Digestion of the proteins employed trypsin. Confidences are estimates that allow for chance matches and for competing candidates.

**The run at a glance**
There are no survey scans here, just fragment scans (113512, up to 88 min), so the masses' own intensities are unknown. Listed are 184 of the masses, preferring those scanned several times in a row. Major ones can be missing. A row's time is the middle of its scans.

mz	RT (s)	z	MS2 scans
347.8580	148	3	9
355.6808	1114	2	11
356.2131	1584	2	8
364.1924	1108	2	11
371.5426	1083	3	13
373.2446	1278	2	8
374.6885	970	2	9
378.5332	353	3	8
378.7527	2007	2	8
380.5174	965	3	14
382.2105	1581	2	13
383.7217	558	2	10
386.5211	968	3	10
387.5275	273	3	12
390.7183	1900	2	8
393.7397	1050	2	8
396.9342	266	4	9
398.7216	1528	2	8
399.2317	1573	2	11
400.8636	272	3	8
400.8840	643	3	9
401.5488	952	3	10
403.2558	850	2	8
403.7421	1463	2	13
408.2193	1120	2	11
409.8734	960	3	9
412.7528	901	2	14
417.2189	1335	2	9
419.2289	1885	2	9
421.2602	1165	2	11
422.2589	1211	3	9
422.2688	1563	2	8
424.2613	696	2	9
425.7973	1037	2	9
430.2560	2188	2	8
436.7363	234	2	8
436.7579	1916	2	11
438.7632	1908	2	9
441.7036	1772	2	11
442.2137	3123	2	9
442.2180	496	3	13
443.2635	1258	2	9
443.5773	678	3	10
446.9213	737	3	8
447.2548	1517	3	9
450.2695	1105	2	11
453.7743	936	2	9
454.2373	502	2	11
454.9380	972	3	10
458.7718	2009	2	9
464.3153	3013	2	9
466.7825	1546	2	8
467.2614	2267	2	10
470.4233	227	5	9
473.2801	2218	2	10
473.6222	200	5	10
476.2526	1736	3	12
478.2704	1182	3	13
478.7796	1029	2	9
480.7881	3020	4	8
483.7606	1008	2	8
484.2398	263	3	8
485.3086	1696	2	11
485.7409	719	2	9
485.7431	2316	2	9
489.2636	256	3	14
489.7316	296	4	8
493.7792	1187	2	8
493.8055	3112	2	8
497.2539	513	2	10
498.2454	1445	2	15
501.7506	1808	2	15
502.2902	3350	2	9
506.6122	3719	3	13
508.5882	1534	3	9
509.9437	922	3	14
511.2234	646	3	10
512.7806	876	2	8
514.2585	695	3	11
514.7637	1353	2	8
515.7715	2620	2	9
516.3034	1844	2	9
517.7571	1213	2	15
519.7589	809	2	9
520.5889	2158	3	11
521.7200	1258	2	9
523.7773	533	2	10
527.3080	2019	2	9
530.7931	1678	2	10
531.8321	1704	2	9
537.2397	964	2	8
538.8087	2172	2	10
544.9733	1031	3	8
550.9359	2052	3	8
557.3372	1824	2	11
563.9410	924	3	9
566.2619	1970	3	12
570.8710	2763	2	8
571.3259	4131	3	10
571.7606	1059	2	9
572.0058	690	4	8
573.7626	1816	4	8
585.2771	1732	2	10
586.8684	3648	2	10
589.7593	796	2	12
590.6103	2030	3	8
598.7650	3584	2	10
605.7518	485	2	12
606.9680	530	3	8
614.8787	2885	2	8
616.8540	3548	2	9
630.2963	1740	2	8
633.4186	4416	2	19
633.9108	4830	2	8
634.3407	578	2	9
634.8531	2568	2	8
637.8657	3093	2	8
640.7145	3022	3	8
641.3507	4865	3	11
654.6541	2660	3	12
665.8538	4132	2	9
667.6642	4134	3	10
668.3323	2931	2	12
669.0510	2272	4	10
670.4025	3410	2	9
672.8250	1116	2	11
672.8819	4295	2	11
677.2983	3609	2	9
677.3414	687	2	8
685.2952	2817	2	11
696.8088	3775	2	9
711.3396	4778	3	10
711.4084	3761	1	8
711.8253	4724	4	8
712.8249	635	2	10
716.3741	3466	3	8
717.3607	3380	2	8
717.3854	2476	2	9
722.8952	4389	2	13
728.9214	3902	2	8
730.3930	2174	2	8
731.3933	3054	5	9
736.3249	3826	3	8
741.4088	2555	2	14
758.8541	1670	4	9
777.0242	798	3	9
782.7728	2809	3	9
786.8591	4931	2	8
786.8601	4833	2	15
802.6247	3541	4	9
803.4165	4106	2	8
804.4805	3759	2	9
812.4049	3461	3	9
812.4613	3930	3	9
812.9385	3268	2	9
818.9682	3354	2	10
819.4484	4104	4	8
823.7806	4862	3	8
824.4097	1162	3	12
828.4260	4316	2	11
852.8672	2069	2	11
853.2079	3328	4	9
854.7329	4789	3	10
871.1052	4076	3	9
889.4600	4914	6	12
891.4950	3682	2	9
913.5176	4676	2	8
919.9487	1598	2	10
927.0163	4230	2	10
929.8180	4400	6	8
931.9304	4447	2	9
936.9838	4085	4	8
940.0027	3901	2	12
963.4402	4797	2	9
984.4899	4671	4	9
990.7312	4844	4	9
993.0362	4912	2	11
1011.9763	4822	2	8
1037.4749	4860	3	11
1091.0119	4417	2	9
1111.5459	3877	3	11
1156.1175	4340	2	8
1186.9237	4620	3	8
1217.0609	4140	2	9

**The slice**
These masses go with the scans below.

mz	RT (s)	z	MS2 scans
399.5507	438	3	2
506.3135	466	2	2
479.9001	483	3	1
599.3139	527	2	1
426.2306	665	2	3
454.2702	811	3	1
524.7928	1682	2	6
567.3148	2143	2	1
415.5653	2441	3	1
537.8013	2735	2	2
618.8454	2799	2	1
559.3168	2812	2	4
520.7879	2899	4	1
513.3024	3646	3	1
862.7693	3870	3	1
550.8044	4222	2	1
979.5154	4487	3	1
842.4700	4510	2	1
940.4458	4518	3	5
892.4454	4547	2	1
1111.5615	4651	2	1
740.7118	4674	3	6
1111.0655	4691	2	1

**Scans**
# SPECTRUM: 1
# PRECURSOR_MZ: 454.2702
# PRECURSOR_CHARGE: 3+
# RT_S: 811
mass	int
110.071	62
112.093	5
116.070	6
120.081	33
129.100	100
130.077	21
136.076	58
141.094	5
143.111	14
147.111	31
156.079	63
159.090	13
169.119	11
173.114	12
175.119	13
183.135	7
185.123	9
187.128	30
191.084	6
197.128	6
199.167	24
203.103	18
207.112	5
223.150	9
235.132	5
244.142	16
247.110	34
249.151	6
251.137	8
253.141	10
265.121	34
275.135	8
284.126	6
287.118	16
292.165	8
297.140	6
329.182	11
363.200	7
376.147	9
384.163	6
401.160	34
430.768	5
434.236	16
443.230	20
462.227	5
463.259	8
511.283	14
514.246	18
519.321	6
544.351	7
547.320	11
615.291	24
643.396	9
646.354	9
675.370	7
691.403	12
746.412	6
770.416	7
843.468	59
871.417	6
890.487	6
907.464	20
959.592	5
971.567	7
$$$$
Peptide matches:
#1 LLYKPAQIASTR (confident, 99%)
Peak assignments: 175.119 (y1+), 363.200 (y3+), 434.236 (y4+), 547.320 (y5+), 675.370 (y6+), 746.412 (y7+), 843.468 (y8+), 971.567 (y9+), 329.182 (y6-H2O++), 136.076 (imm. Y)

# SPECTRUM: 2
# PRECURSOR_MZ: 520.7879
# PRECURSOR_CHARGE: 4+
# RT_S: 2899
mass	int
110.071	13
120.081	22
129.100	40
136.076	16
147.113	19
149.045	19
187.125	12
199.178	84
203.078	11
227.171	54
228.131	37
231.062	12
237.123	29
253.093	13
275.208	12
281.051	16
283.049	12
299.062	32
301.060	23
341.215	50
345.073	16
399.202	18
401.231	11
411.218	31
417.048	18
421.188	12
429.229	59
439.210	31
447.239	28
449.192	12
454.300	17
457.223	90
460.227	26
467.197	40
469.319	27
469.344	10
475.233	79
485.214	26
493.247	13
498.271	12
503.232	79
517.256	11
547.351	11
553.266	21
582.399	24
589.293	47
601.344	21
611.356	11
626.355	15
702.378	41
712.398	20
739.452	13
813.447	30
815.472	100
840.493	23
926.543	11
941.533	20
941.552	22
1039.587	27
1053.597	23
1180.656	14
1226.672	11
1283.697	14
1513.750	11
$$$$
Peptide matches:
#1 KLNLILDDGGDLTTLVHDK (fairly confident, 90%)
Peak assignments: 147.113 (y1+), 399.202 (y3+), 498.271 (y4+), 611.356 (y5+), 712.398 (y6+), 813.447 (y7+), 926.543 (y8+), 469.319 (b4+), 582.399 (b5+), 1039.587 (b10+), 110.071 (imm. H)

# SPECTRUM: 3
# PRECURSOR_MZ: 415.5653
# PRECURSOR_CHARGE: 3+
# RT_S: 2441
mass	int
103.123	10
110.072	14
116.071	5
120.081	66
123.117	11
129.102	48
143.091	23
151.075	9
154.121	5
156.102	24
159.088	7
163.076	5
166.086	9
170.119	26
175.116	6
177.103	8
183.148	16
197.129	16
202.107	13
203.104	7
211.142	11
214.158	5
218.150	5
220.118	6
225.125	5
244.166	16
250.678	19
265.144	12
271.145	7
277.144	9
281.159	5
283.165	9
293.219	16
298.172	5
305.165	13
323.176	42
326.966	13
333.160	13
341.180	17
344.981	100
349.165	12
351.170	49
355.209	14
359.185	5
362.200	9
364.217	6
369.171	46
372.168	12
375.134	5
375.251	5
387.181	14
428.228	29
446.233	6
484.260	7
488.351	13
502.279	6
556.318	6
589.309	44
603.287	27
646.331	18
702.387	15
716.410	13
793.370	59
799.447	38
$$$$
Peptide matches:
#1 QLGFPLSFHAK (confident, 99%)
Peak assignments: 218.150 (y2+), 355.209 (y3+), 502.279 (y4+), 589.309 (y5+), 702.387 (y6+), 799.447 (y7+), 129.102 (y1-H2O+), 225.125 (b2-NH3+), 281.159 (b3-H2O+), 428.228 (b4-H2O+), 214.158 (a2+), 372.168 (int SFH), 110.072 (imm. H), 120.081 (imm. F)

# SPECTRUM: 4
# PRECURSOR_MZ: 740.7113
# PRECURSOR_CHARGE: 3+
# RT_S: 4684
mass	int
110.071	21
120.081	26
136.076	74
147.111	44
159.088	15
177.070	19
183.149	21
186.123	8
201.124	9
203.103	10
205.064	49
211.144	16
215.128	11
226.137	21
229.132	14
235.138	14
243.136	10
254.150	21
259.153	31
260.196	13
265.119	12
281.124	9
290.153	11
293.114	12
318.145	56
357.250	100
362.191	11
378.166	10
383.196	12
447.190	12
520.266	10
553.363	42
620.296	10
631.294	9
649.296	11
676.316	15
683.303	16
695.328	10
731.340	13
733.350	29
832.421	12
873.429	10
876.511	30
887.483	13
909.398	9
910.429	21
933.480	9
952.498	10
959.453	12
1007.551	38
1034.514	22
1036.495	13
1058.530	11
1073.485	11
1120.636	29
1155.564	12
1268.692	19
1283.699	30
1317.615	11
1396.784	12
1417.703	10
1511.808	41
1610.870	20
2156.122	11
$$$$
Peptide matches:
#1 M(ox)GLEYVDLYLMHWPVPLK (confident, 99%)
Peak assignments: 147.111 (y1+), 260.196 (y2+), 357.250 (y3+), 553.363 (y5+), 876.511 (y7+), 1007.551 (y8+), 1120.636 (y9+), 1283.699 (y10+), 1396.784 (y11+), 1511.808 (y12+), 1610.870 (y13+), 887.483 (y14++), 205.064 (b2+), 318.145 (b3+), 447.190 (b4+), 254.150 (b3-CH4SO+), 383.196 (b4-CH4SO+), 873.429 (b8-CH4SO+), 1036.495 (b9-CH4SO+), 177.070 (a2+), 290.153 (a3+), 183.149 (int PL-CO), 211.144 (int PL), 243.136 (int LE), 265.119 (int EY-CO), 293.114 (int EY), 378.166 (int YVD), 520.266 (int HWPV), 110.071 (imm. H), 136.076 (imm. Y)

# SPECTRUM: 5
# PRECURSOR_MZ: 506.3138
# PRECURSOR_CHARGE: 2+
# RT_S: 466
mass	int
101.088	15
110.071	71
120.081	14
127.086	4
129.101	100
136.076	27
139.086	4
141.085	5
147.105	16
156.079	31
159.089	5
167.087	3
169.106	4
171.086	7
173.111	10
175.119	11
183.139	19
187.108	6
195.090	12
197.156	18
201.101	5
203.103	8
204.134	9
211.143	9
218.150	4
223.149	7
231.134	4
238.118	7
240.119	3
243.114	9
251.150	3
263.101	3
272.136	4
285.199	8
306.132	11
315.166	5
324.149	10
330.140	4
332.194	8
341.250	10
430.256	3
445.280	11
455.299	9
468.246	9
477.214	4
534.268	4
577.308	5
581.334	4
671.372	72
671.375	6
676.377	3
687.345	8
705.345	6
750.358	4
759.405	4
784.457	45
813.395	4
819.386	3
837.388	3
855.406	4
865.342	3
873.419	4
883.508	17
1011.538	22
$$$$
Peptide matches:
#1 KVLPELQGK (confident, 99%)
Peak assignments: 204.134 (y2+), 332.194 (y3+), 445.280 (y4+), 671.372 (y6+), 784.457 (y7+), 341.250 (b3+), 129.101 (y1-H2O+), 187.108 (y2-NH3+), 315.166 (y3-NH3+), 211.143 (b2-NH3+), 468.246 (int PELQ)

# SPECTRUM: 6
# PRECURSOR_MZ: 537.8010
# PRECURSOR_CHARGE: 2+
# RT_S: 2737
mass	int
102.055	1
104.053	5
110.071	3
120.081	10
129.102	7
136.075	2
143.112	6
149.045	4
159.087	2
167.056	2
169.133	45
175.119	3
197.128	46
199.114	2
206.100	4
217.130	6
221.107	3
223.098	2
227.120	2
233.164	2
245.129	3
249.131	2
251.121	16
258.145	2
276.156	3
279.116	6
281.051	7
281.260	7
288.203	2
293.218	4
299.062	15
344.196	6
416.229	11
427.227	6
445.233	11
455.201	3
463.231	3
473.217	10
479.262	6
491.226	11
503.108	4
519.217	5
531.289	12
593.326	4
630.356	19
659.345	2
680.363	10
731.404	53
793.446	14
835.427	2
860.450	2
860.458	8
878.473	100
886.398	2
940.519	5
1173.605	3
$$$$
Peptide matches:
#1 (+26)-VAFTVDQIR (leaning, 75%)
Peak assignments: 175.119 (y1+), 288.203 (y2+), 531.289 (y4+), 630.356 (y5+), 731.404 (y6+), 878.473 (y7+), 197.128 (b2+), 344.196 (b3+), 659.345 (b6+), 860.458 (y7-H2O+), 169.133 (a2+), 120.081 (imm. F)

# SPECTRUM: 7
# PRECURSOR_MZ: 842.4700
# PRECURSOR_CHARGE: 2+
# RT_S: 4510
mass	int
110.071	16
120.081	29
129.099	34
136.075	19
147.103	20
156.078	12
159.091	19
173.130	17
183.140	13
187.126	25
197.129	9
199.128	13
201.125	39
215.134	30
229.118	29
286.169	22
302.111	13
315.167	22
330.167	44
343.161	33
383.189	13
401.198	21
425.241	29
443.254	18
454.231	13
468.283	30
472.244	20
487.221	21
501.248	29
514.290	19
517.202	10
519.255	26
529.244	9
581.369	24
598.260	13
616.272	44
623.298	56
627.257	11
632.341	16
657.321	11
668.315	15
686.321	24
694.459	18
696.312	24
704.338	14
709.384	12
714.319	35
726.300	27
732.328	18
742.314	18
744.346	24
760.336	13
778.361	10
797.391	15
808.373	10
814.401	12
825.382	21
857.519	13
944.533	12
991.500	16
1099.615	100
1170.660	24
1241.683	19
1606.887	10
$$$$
Peptide matches:
#1 DITLAAPGTVLILYSH (confident, 99%)
Peak assignments: 156.078 (y1+), 519.255 (y4+), 632.341 (y5+), 1099.615 (y10+), 1170.660 (y11+), 1241.683 (y12+), 229.118 (b2+), 330.167 (b3+), 443.254 (b4+), 514.290 (b5+), 501.248 (y4-H2O+), 425.241 (b4-H2O+), 201.125 (a2+), 468.283 (int PGTVL), 581.369 (int PGTVLI), 110.071 (imm. H), 136.075 (imm. Y)

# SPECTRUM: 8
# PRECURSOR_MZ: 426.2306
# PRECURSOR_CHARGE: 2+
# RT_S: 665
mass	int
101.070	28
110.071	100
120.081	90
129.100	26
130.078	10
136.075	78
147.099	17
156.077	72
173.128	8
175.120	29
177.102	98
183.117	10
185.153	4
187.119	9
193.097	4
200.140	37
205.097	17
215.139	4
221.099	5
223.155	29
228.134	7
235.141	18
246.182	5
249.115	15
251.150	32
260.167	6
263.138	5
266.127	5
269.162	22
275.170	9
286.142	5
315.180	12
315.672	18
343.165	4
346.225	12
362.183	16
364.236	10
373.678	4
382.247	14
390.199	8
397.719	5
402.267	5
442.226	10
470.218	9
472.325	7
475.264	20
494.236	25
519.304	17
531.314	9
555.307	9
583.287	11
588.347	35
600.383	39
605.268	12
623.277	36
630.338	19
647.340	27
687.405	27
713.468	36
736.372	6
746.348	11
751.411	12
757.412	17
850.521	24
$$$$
Peptide matches:
#1 GFQHLLH (confident, 99%)
Peak assignments: 156.077 (y1+), 269.162 (y2+), 382.247 (y3+), 519.304 (y4+), 397.719 (y6++), 205.097 (b2+), 470.218 (b4+), 251.150 (y2-H2O+), 364.236 (y3-H2O+), 630.338 (y5-NH3+), 315.672 (y5-NH3++), 177.102 (a2+), 101.070 (imm. Q), 110.071 (imm. H), 120.081 (imm. F)

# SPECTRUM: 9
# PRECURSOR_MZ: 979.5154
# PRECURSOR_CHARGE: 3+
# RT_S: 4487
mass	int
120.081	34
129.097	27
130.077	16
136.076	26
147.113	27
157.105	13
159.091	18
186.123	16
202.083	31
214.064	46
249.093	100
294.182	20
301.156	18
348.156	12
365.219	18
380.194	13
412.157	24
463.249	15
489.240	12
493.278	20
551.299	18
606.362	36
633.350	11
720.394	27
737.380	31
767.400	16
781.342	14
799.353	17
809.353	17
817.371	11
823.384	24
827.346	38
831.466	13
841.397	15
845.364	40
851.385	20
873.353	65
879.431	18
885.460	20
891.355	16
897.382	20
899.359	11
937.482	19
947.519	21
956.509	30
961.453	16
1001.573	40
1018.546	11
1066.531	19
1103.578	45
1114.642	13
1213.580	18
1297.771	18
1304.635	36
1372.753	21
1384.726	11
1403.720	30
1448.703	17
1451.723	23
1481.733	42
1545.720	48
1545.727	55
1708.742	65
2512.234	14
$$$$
Peptide matches:
#1 LHEILPQLGIEEIFGDNANLSGITNTK (confident, 99%)
Peak assignments: 147.113 (y1+), 463.249 (y4+), 633.350 (y6+), 720.394 (y7+), 947.519 (y9+), 1018.546 (y10+), 1304.635 (y13+), 1451.723 (y14+), 380.194 (b3+), 493.278 (b4+), 606.362 (b5+), 831.466 (b7+), 1001.573 (b9+), 1114.642 (b10+), 1372.753 (b12+), 1403.720 (y26-NH3++), 120.081 (imm. F)

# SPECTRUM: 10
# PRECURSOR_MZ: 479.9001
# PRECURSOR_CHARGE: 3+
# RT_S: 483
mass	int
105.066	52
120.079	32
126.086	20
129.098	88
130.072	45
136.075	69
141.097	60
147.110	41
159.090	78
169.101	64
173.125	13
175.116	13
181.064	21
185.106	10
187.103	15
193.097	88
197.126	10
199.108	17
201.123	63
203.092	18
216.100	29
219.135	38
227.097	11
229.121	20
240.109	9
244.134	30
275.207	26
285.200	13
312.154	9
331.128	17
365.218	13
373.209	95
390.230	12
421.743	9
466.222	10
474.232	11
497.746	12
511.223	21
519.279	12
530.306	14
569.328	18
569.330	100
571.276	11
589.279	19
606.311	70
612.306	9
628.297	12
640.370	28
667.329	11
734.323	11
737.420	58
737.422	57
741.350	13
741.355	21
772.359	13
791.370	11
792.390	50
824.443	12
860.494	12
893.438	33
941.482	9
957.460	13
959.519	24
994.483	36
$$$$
Peptide matches:
#1 SQDITTWSEDKK (confident, 99%)
Peak assignments: 275.207 (y2+), 390.230 (y3+), 519.279 (y4+), 606.311 (y5+), 792.390 (y6+), 893.438 (y7+), 994.483 (y8+), 497.746 (y8++), 216.100 (b2+), 331.128 (b3+), 373.209 (y3-NH3+), 589.279 (y5-NH3+), 667.329 (y11-NH3++), 628.297 (b6-H2O+), 474.232 (precursor-NH3+++), 159.090 (imm. W)

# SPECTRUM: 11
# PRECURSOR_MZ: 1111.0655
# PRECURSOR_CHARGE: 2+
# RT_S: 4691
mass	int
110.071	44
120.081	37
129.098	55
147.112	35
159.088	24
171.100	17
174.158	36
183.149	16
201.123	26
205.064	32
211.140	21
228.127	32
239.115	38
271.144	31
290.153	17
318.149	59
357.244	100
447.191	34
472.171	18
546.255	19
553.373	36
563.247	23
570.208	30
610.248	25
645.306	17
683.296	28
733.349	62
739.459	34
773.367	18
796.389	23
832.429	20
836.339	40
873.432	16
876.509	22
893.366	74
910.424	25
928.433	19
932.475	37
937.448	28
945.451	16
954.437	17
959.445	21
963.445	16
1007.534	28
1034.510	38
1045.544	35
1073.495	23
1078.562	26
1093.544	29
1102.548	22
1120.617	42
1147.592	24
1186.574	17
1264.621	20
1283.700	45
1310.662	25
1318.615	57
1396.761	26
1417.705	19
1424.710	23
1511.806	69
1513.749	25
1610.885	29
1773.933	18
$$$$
Peptide matches:
#1 M(ox)GLEYVDLYLMHWPVPLK picked at isotope +1 (confident, 99%)
Peak assignments: 147.112 (y1+), 357.244 (y3+), 553.373 (y5+), 739.459 (y6+), 876.509 (y7+), 1007.534 (y8+), 1120.617 (y9+), 1283.700 (y10+), 1396.761 (y11+), 1511.806 (y12+), 1610.885 (y13+), 1773.933 (y14+), 205.064 (b2+), 318.149 (b3+), 447.191 (b4+), 610.248 (b5+), 937.448 (b8+), 546.255 (b5-CH4SO+), 873.432 (b8-CH4SO+), 290.153 (a3+), 1078.562 (precursor-CH4SO++), 110.071 (imm. H)

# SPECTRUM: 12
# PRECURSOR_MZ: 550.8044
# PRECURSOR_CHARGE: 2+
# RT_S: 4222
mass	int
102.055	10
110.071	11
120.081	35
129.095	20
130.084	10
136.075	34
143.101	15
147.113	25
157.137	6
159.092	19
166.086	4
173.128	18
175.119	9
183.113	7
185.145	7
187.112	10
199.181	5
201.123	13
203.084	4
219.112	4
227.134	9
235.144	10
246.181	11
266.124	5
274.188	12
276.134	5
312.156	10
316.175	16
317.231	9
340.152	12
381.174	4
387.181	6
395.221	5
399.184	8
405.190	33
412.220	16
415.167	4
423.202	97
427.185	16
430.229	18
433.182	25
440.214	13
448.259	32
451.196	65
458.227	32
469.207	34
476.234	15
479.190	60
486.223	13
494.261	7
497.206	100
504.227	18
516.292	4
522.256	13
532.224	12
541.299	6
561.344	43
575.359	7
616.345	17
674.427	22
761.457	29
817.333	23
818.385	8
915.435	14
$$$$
Peptide matches:
#1 (pyro)-QDLSLIMAVK (confident, 99%)
Peak assignments: 147.113 (y1+), 246.181 (y2+), 448.259 (y4+), 561.344 (y5+), 674.427 (y6+), 761.457 (y7+), 340.152 (b3+), 427.185 (b4+), 130.084 (y1-NH3+), 522.256 (b5-H2O+), 312.156 (a3+), 399.184 (a4+)

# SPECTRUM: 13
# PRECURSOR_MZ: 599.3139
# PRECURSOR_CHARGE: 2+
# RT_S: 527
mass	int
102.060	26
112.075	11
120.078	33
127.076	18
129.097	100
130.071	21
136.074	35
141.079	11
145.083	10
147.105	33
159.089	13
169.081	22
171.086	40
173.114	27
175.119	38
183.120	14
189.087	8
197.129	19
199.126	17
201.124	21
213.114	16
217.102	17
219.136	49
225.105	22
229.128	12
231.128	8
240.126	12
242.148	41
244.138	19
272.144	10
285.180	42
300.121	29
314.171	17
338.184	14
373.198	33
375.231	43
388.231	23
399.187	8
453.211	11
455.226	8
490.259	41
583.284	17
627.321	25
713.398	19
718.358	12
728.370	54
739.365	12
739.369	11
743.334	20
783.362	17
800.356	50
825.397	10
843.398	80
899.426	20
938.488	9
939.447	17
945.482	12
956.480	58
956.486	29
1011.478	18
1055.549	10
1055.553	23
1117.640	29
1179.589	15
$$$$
Peptide matches:
#1 AAVLDTHN(deam)SLR (confident, 98%)
Peak assignments: 175.119 (y1+), 375.231 (y3+), 490.259 (y4+), 627.321 (y5+), 728.370 (y6+), 843.398 (y7+), 956.480 (y8+), 1055.549 (y9+), 242.148 (b3+), 939.447 (y8-NH3+), 453.211 (int HN(deam)SL)

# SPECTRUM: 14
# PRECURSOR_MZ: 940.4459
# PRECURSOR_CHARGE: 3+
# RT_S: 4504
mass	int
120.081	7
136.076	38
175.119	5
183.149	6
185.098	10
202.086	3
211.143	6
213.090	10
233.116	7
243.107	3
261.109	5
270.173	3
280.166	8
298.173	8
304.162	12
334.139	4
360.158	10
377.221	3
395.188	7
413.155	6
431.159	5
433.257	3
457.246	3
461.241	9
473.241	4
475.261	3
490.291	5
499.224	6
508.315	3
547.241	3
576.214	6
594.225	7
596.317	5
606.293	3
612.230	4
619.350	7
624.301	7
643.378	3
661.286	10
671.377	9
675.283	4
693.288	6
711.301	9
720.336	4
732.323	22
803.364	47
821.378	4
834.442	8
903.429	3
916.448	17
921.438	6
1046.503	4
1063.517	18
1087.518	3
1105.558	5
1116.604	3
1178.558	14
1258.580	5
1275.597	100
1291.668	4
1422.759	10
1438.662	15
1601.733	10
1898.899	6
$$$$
Peptide matches:
#1 EMSTYVPLPSIYYPDFIAANQDER (confident, 99%)
Peak assignments: 175.119 (y1+), 304.162 (y2+), 661.286 (y5+), 732.323 (y6+), 803.364 (y7+), 916.448 (y8+), 1063.517 (y9+), 1275.597 (y11+), 1438.662 (y12+), 1601.733 (y13+), 1898.899 (y16+), 612.230 (b5+), 711.301 (b6+), 921.438 (b8+), 1258.580 (y11-NH3+), 431.159 (b4-H2O+), 594.225 (b5-H2O+), 693.288 (b6-H2O+), 903.429 (b8-H2O+), 1087.518 (b10-H2O+), 183.149 (int PL-CO), 211.143 (int PL), 243.107 (int NQ), 360.158 (int PDF), 461.241 (int TYVP), 473.241 (int PDFI), 508.315 (int PLPSI), 624.301 (int PSIYY), 671.377 (int PLPSIY), 120.081 (imm. F), 136.076 (imm. Y)

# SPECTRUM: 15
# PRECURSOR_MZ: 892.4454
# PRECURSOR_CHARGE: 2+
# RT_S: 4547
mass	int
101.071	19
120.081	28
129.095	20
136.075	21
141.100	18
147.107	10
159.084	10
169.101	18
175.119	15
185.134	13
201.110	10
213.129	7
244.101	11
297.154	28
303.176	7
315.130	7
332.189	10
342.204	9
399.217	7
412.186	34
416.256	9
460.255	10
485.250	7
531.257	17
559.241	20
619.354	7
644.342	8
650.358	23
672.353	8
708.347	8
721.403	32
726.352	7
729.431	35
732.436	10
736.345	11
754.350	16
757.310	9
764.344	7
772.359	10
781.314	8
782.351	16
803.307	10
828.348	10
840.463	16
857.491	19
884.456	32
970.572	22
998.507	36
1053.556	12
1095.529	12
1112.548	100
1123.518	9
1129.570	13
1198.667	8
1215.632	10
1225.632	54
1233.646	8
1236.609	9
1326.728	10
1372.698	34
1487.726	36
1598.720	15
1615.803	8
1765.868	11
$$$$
Peptide matches:
#1 PAQDFINNYASFLQR (confident, 99%)
Peak assignments: 175.119 (y1+), 303.176 (y2+), 416.256 (y3+), 650.358 (y5+), 721.403 (y6+), 884.456 (y7+), 998.507 (y8+), 1112.548 (y9+), 1225.632 (y10+), 1372.698 (y11+), 1487.726 (y12+), 1615.803 (y13+), 297.154 (b3+), 412.186 (b4+), 559.241 (b5+), 1095.529 (y9-NH3+), 141.100 (a2+), 531.257 (a5+), 315.130 (int AQD), 101.071 (imm. Q), 120.081 (imm. F), 136.075 (imm. Y)

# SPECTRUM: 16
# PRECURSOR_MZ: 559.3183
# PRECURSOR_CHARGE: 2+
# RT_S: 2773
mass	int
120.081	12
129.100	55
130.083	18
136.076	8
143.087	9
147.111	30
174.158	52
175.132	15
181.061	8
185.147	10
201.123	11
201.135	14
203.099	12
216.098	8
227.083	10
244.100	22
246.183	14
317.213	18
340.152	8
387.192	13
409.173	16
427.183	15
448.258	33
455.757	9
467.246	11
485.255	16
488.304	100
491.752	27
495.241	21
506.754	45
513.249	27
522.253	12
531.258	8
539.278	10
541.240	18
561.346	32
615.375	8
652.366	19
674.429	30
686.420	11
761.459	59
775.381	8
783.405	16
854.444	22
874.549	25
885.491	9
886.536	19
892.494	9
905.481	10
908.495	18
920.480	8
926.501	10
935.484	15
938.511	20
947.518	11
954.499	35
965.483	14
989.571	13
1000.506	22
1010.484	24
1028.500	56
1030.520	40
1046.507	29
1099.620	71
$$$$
Compared with scan 12, this peptide measures about 17.03 Da heavier. The peaks in common include that scan's y1+, y2+, y4+, y5+, y6+ and y7+.
Peptide matches:
#1 QDLSLIMAVK (confident, 99%)
Peak assignments: 147.111 (y1+), 246.183 (y2+), 317.213 (y3+), 448.258 (y4+), 561.346 (y5+), 674.429 (y6+), 761.459 (y7+), 874.549 (y8+), 989.571 (y9+), 340.152 (b3-NH3+), 427.183 (b4-NH3+), 539.278 (b5-H2O+), 652.366 (b6-H2O+), 783.405 (b7-H2O+), 854.444 (b8-H2O+), 954.499 (b9-NH3+), 216.098 (a2+)

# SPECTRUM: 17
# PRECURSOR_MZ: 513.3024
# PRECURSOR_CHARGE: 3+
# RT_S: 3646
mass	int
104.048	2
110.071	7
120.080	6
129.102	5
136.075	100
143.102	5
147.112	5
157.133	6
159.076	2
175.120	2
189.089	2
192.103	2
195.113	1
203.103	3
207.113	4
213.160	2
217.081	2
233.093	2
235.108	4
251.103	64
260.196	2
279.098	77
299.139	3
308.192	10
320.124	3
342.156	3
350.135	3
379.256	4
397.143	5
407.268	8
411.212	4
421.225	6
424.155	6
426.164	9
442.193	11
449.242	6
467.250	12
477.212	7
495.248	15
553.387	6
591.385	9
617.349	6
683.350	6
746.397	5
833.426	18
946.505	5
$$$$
Peptide matches:
#1 LAPPLVISEEDLLK picked at isotope +1 (fairly confident, 90%)
Peak assignments: 147.112 (y1+), 260.196 (y2+), 617.349 (y5+), 746.397 (y6+), 833.426 (y7+), 946.505 (y8+), 591.385 (b6+), 129.102 (y1-H2O+), 157.133 (a2+)

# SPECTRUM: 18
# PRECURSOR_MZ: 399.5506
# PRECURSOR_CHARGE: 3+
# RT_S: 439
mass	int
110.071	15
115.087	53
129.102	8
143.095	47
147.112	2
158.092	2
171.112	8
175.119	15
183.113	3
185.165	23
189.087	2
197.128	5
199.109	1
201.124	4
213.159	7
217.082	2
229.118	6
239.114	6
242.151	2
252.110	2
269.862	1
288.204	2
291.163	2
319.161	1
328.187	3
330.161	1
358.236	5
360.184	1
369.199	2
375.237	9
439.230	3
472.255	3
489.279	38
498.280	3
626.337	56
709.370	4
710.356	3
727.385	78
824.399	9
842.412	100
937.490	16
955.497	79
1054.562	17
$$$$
Against scan 13, the neutral mass is about 0.98 Da lighter. The peaks in common include scan 13's b3+, y1+ and y3+. Shifted by that mass: that scan's y4+ to 489.279, y5+ to 626.337, y6+ to 727.385, y7+ to 842.412, y8+ to 955.497.
Peptide matches:
#1 AAVLDTHNSLR (confident, 99%)
Peak assignments: 175.119 (y1+), 288.204 (y2+), 375.237 (y3+), 489.279 (y4+), 626.337 (y5+), 727.385 (y6+), 842.412 (y7+), 955.497 (y8+), 1054.562 (y9+), 242.151 (b3+), 158.092 (y1-NH3+), 472.255 (y4-NH3+), 709.370 (y6-H2O+), 710.356 (y6-NH3+), 824.399 (y7-H2O+), 937.490 (y8-H2O+), 115.087 (a2+), 171.112 (int AV), 183.113 (int SL-H2O), 185.165 (int VL-CO), 189.087 (int DT-CO), 201.124 (int SL), 213.159 (int VL), 217.082 (int DT), 229.118 (int LD), 239.114 (int TH), 252.110 (int HN), 328.187 (int VLD), 110.071 (imm. H)

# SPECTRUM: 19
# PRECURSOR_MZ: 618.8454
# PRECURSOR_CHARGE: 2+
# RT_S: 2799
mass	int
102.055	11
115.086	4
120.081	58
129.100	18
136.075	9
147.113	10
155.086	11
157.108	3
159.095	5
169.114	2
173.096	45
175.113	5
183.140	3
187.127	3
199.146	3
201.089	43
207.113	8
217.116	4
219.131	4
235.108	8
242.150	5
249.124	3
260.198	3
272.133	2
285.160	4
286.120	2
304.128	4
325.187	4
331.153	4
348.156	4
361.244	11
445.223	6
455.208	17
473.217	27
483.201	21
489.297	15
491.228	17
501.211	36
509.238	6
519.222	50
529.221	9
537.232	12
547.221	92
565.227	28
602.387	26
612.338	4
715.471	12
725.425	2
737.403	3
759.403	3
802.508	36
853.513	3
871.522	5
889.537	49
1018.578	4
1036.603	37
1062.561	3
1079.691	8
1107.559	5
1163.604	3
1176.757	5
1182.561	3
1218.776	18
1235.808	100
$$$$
Peptide matches:
#1 AEFSSIIQTIK (confident, 99%)
Peak assignments: 147.113 (y1+), 260.198 (y2+), 361.244 (y3+), 489.297 (y4+), 602.387 (y5+), 715.471 (y6+), 802.508 (y7+), 889.537 (y8+), 1036.603 (y9+), 201.089 (b2+), 348.156 (b3+), 871.522 (y8-H2O+), 102.055 (imm. E), 120.081 (imm. F)

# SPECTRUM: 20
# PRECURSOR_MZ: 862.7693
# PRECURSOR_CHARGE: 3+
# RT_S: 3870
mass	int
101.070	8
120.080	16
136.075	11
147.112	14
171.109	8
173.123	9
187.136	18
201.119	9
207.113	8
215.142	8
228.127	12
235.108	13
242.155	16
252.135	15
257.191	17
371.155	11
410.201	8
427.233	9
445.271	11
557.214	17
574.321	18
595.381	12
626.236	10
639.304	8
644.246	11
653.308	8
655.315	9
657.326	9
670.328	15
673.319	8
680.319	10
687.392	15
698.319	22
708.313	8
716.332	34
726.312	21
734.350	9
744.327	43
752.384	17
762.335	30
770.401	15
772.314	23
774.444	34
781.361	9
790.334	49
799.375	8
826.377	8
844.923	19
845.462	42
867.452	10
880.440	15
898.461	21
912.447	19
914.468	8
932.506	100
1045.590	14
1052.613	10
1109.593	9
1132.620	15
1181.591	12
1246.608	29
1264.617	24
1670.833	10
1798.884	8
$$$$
Peptide matches:
#1 GGVNVETLQPTGDADSISASIENALK (confident, 99%)
Peak assignments: 147.112 (y1+), 445.271 (y4+), 574.321 (y5+), 687.392 (y6+), 774.444 (y7+), 845.462 (y8+), 932.506 (y9+), 1045.590 (y10+), 1132.620 (y11+), 844.923 (y17++), 427.233 (b5+), 657.326 (b7+), 770.401 (b8+), 898.461 (b9+), 1670.833 (y17-H2O+), 1798.884 (y18-H2O+), 410.201 (b5-NH3+), 639.304 (b7-H2O+), 752.384 (b8-H2O+), 880.440 (b9-H2O+), 371.155 (int PTGD), 101.070 (imm. Q)

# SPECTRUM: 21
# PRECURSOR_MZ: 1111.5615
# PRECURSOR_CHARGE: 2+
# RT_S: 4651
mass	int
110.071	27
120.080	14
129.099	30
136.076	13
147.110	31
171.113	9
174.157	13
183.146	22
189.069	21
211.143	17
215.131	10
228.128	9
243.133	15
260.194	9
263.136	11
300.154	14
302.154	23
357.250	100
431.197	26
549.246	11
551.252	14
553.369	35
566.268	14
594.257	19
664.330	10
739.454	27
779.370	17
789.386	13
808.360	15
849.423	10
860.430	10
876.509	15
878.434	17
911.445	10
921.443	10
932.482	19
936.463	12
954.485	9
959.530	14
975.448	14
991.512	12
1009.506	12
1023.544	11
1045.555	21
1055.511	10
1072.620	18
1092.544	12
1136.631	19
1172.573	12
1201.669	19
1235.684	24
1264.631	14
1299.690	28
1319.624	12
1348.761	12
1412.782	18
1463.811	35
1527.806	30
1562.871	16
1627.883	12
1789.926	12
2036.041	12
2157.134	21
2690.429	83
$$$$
Peptide matches:
#1 MGLEYVDLYLM(ox)HWPVPLK picked at isotope +2 (confident, 99%)
Peak assignments: 260.194 (y2+), 357.250 (y3+), 553.369 (y5+), 739.454 (y6+), 876.509 (y7+), 1023.544 (y8+), 1136.631 (y9+), 1299.690 (y10+), 1412.782 (y11+), 1527.806 (y12+), 1789.926 (y14+), 189.069 (b2+), 302.154 (b3+), 431.197 (b4+), 594.257 (b5+), 808.360 (b7+), 921.443 (b8+), 1463.811 (y12-CH4SO+), 1562.871 (y13-CH4SO+), 566.268 (a5+), 300.154 (int GLE), 110.071 (imm. H), 136.076 (imm. Y)

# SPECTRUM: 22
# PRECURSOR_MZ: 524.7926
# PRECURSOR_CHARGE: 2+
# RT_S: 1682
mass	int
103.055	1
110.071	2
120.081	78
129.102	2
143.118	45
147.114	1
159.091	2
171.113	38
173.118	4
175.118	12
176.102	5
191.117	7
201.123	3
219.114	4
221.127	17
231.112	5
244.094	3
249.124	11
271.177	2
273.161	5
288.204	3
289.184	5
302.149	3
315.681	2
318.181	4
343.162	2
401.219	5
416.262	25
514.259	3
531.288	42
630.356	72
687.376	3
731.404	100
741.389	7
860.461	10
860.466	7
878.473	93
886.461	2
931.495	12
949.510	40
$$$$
Peptide matches:
#1 VAFTVDQIR (confident, 99%)
Peak assignments: 175.118 (y1+), 288.204 (y2+), 416.262 (y3+), 531.288 (y4+), 630.356 (y5+), 315.681 (y5++), 731.404 (y6+), 878.473 (y7+), 949.510 (y8+), 171.113 (b2+), 318.181 (b3+), 271.177 (y2-NH3+), 514.259 (y4-NH3+), 860.461 (y7-H2O+), 931.495 (y8-H2O+), 401.219 (b4-H2O+), 143.118 (a2+), 191.117 (int AF-CO), 201.123 (int TV), 219.114 (int AF), 221.127 (int FT-CO), 231.112 (int FT-H2O), 244.094 (int DQ), 249.124 (int FT), 343.162 (int VDQ), 120.081 (imm. F)

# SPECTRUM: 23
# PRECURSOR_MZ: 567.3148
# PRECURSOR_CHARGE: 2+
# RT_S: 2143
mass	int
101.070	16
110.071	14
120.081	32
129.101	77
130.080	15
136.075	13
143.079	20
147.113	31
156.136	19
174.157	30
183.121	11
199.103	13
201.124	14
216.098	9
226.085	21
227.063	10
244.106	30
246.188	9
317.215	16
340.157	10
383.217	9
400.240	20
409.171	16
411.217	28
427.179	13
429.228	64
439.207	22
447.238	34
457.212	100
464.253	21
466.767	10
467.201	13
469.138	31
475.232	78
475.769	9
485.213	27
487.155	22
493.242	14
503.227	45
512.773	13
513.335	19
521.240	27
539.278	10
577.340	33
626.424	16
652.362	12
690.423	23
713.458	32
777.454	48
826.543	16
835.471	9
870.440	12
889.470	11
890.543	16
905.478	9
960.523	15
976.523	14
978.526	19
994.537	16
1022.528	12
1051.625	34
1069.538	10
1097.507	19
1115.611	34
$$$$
Relative to scan 16, this peptide measures about 15.99 Da heavier. The peaks in common include scan 16's y1+ and y3+. Moved by the same mass: scan 16's y4+ to 464.253, y5+ to 577.340, y6+ to 690.423, y7+ to 777.454, y8+ to 890.543.
Peptide matches:
#1 QDLSLIM(ox)AVK (confident, 99%)
Peak assignments: 147.113 (y1+), 317.215 (y3+), 464.253 (y4+), 577.340 (y5+), 690.423 (y6+), 777.454 (y7+), 890.543 (y8+), 129.101 (y1-H2O+), 626.424 (y6-CH4SO+), 713.458 (y7-CH4SO+), 826.543 (y8-CH4SO+), 226.085 (b2-H2O+), 227.063 (b2-NH3+), 427.179 (b4-NH3+), 539.278 (b5-H2O+), 652.362 (b6-H2O+), 870.440 (b8-H2O+), 101.070 (a1+), 216.098 (a2+)

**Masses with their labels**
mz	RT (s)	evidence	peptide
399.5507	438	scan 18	AAVLDTHNSLR
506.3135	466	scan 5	KVLPELQGK
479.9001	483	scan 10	SQDITTWSEDKK
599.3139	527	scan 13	AAVLDTHN(deam)SLR
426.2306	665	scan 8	GFQHLLH
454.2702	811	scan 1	LLYKPAQIASTR
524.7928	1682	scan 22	VAFTVDQIR
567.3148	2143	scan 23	QDLSLIM(ox)AVK
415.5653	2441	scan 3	QLGFPLSFHAK
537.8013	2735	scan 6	(+26)-VAFTVDQIR (uncertain)
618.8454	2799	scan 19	AEFSSIIQTIK
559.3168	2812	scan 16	QDLSLIMAVK
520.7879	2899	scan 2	KLNLILDDGGDLTTLVHDK
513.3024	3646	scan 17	LAPPLVISEEDLLK picked at isotope +1
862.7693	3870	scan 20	GGVNVETLQPTGDADSISASIENALK
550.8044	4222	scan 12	(pyro)-QDLSLIMAVK
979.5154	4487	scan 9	LHEILPQLGIEEIFGDNANLSGITNTK
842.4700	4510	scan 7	DITLAAPGTVLILYSH
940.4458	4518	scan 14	EMSTYVPLPSIYYPDFIAANQDER
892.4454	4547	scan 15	PAQDFINNYASFLQR
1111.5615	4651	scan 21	MGLEYVDLYLM(ox)HWPVPLK picked at isotope +2
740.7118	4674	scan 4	M(ox)GLEYVDLYLMHWPVPLK
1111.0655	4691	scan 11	M(ox)GLEYVDLYLMHWPVPLK picked at isotope +1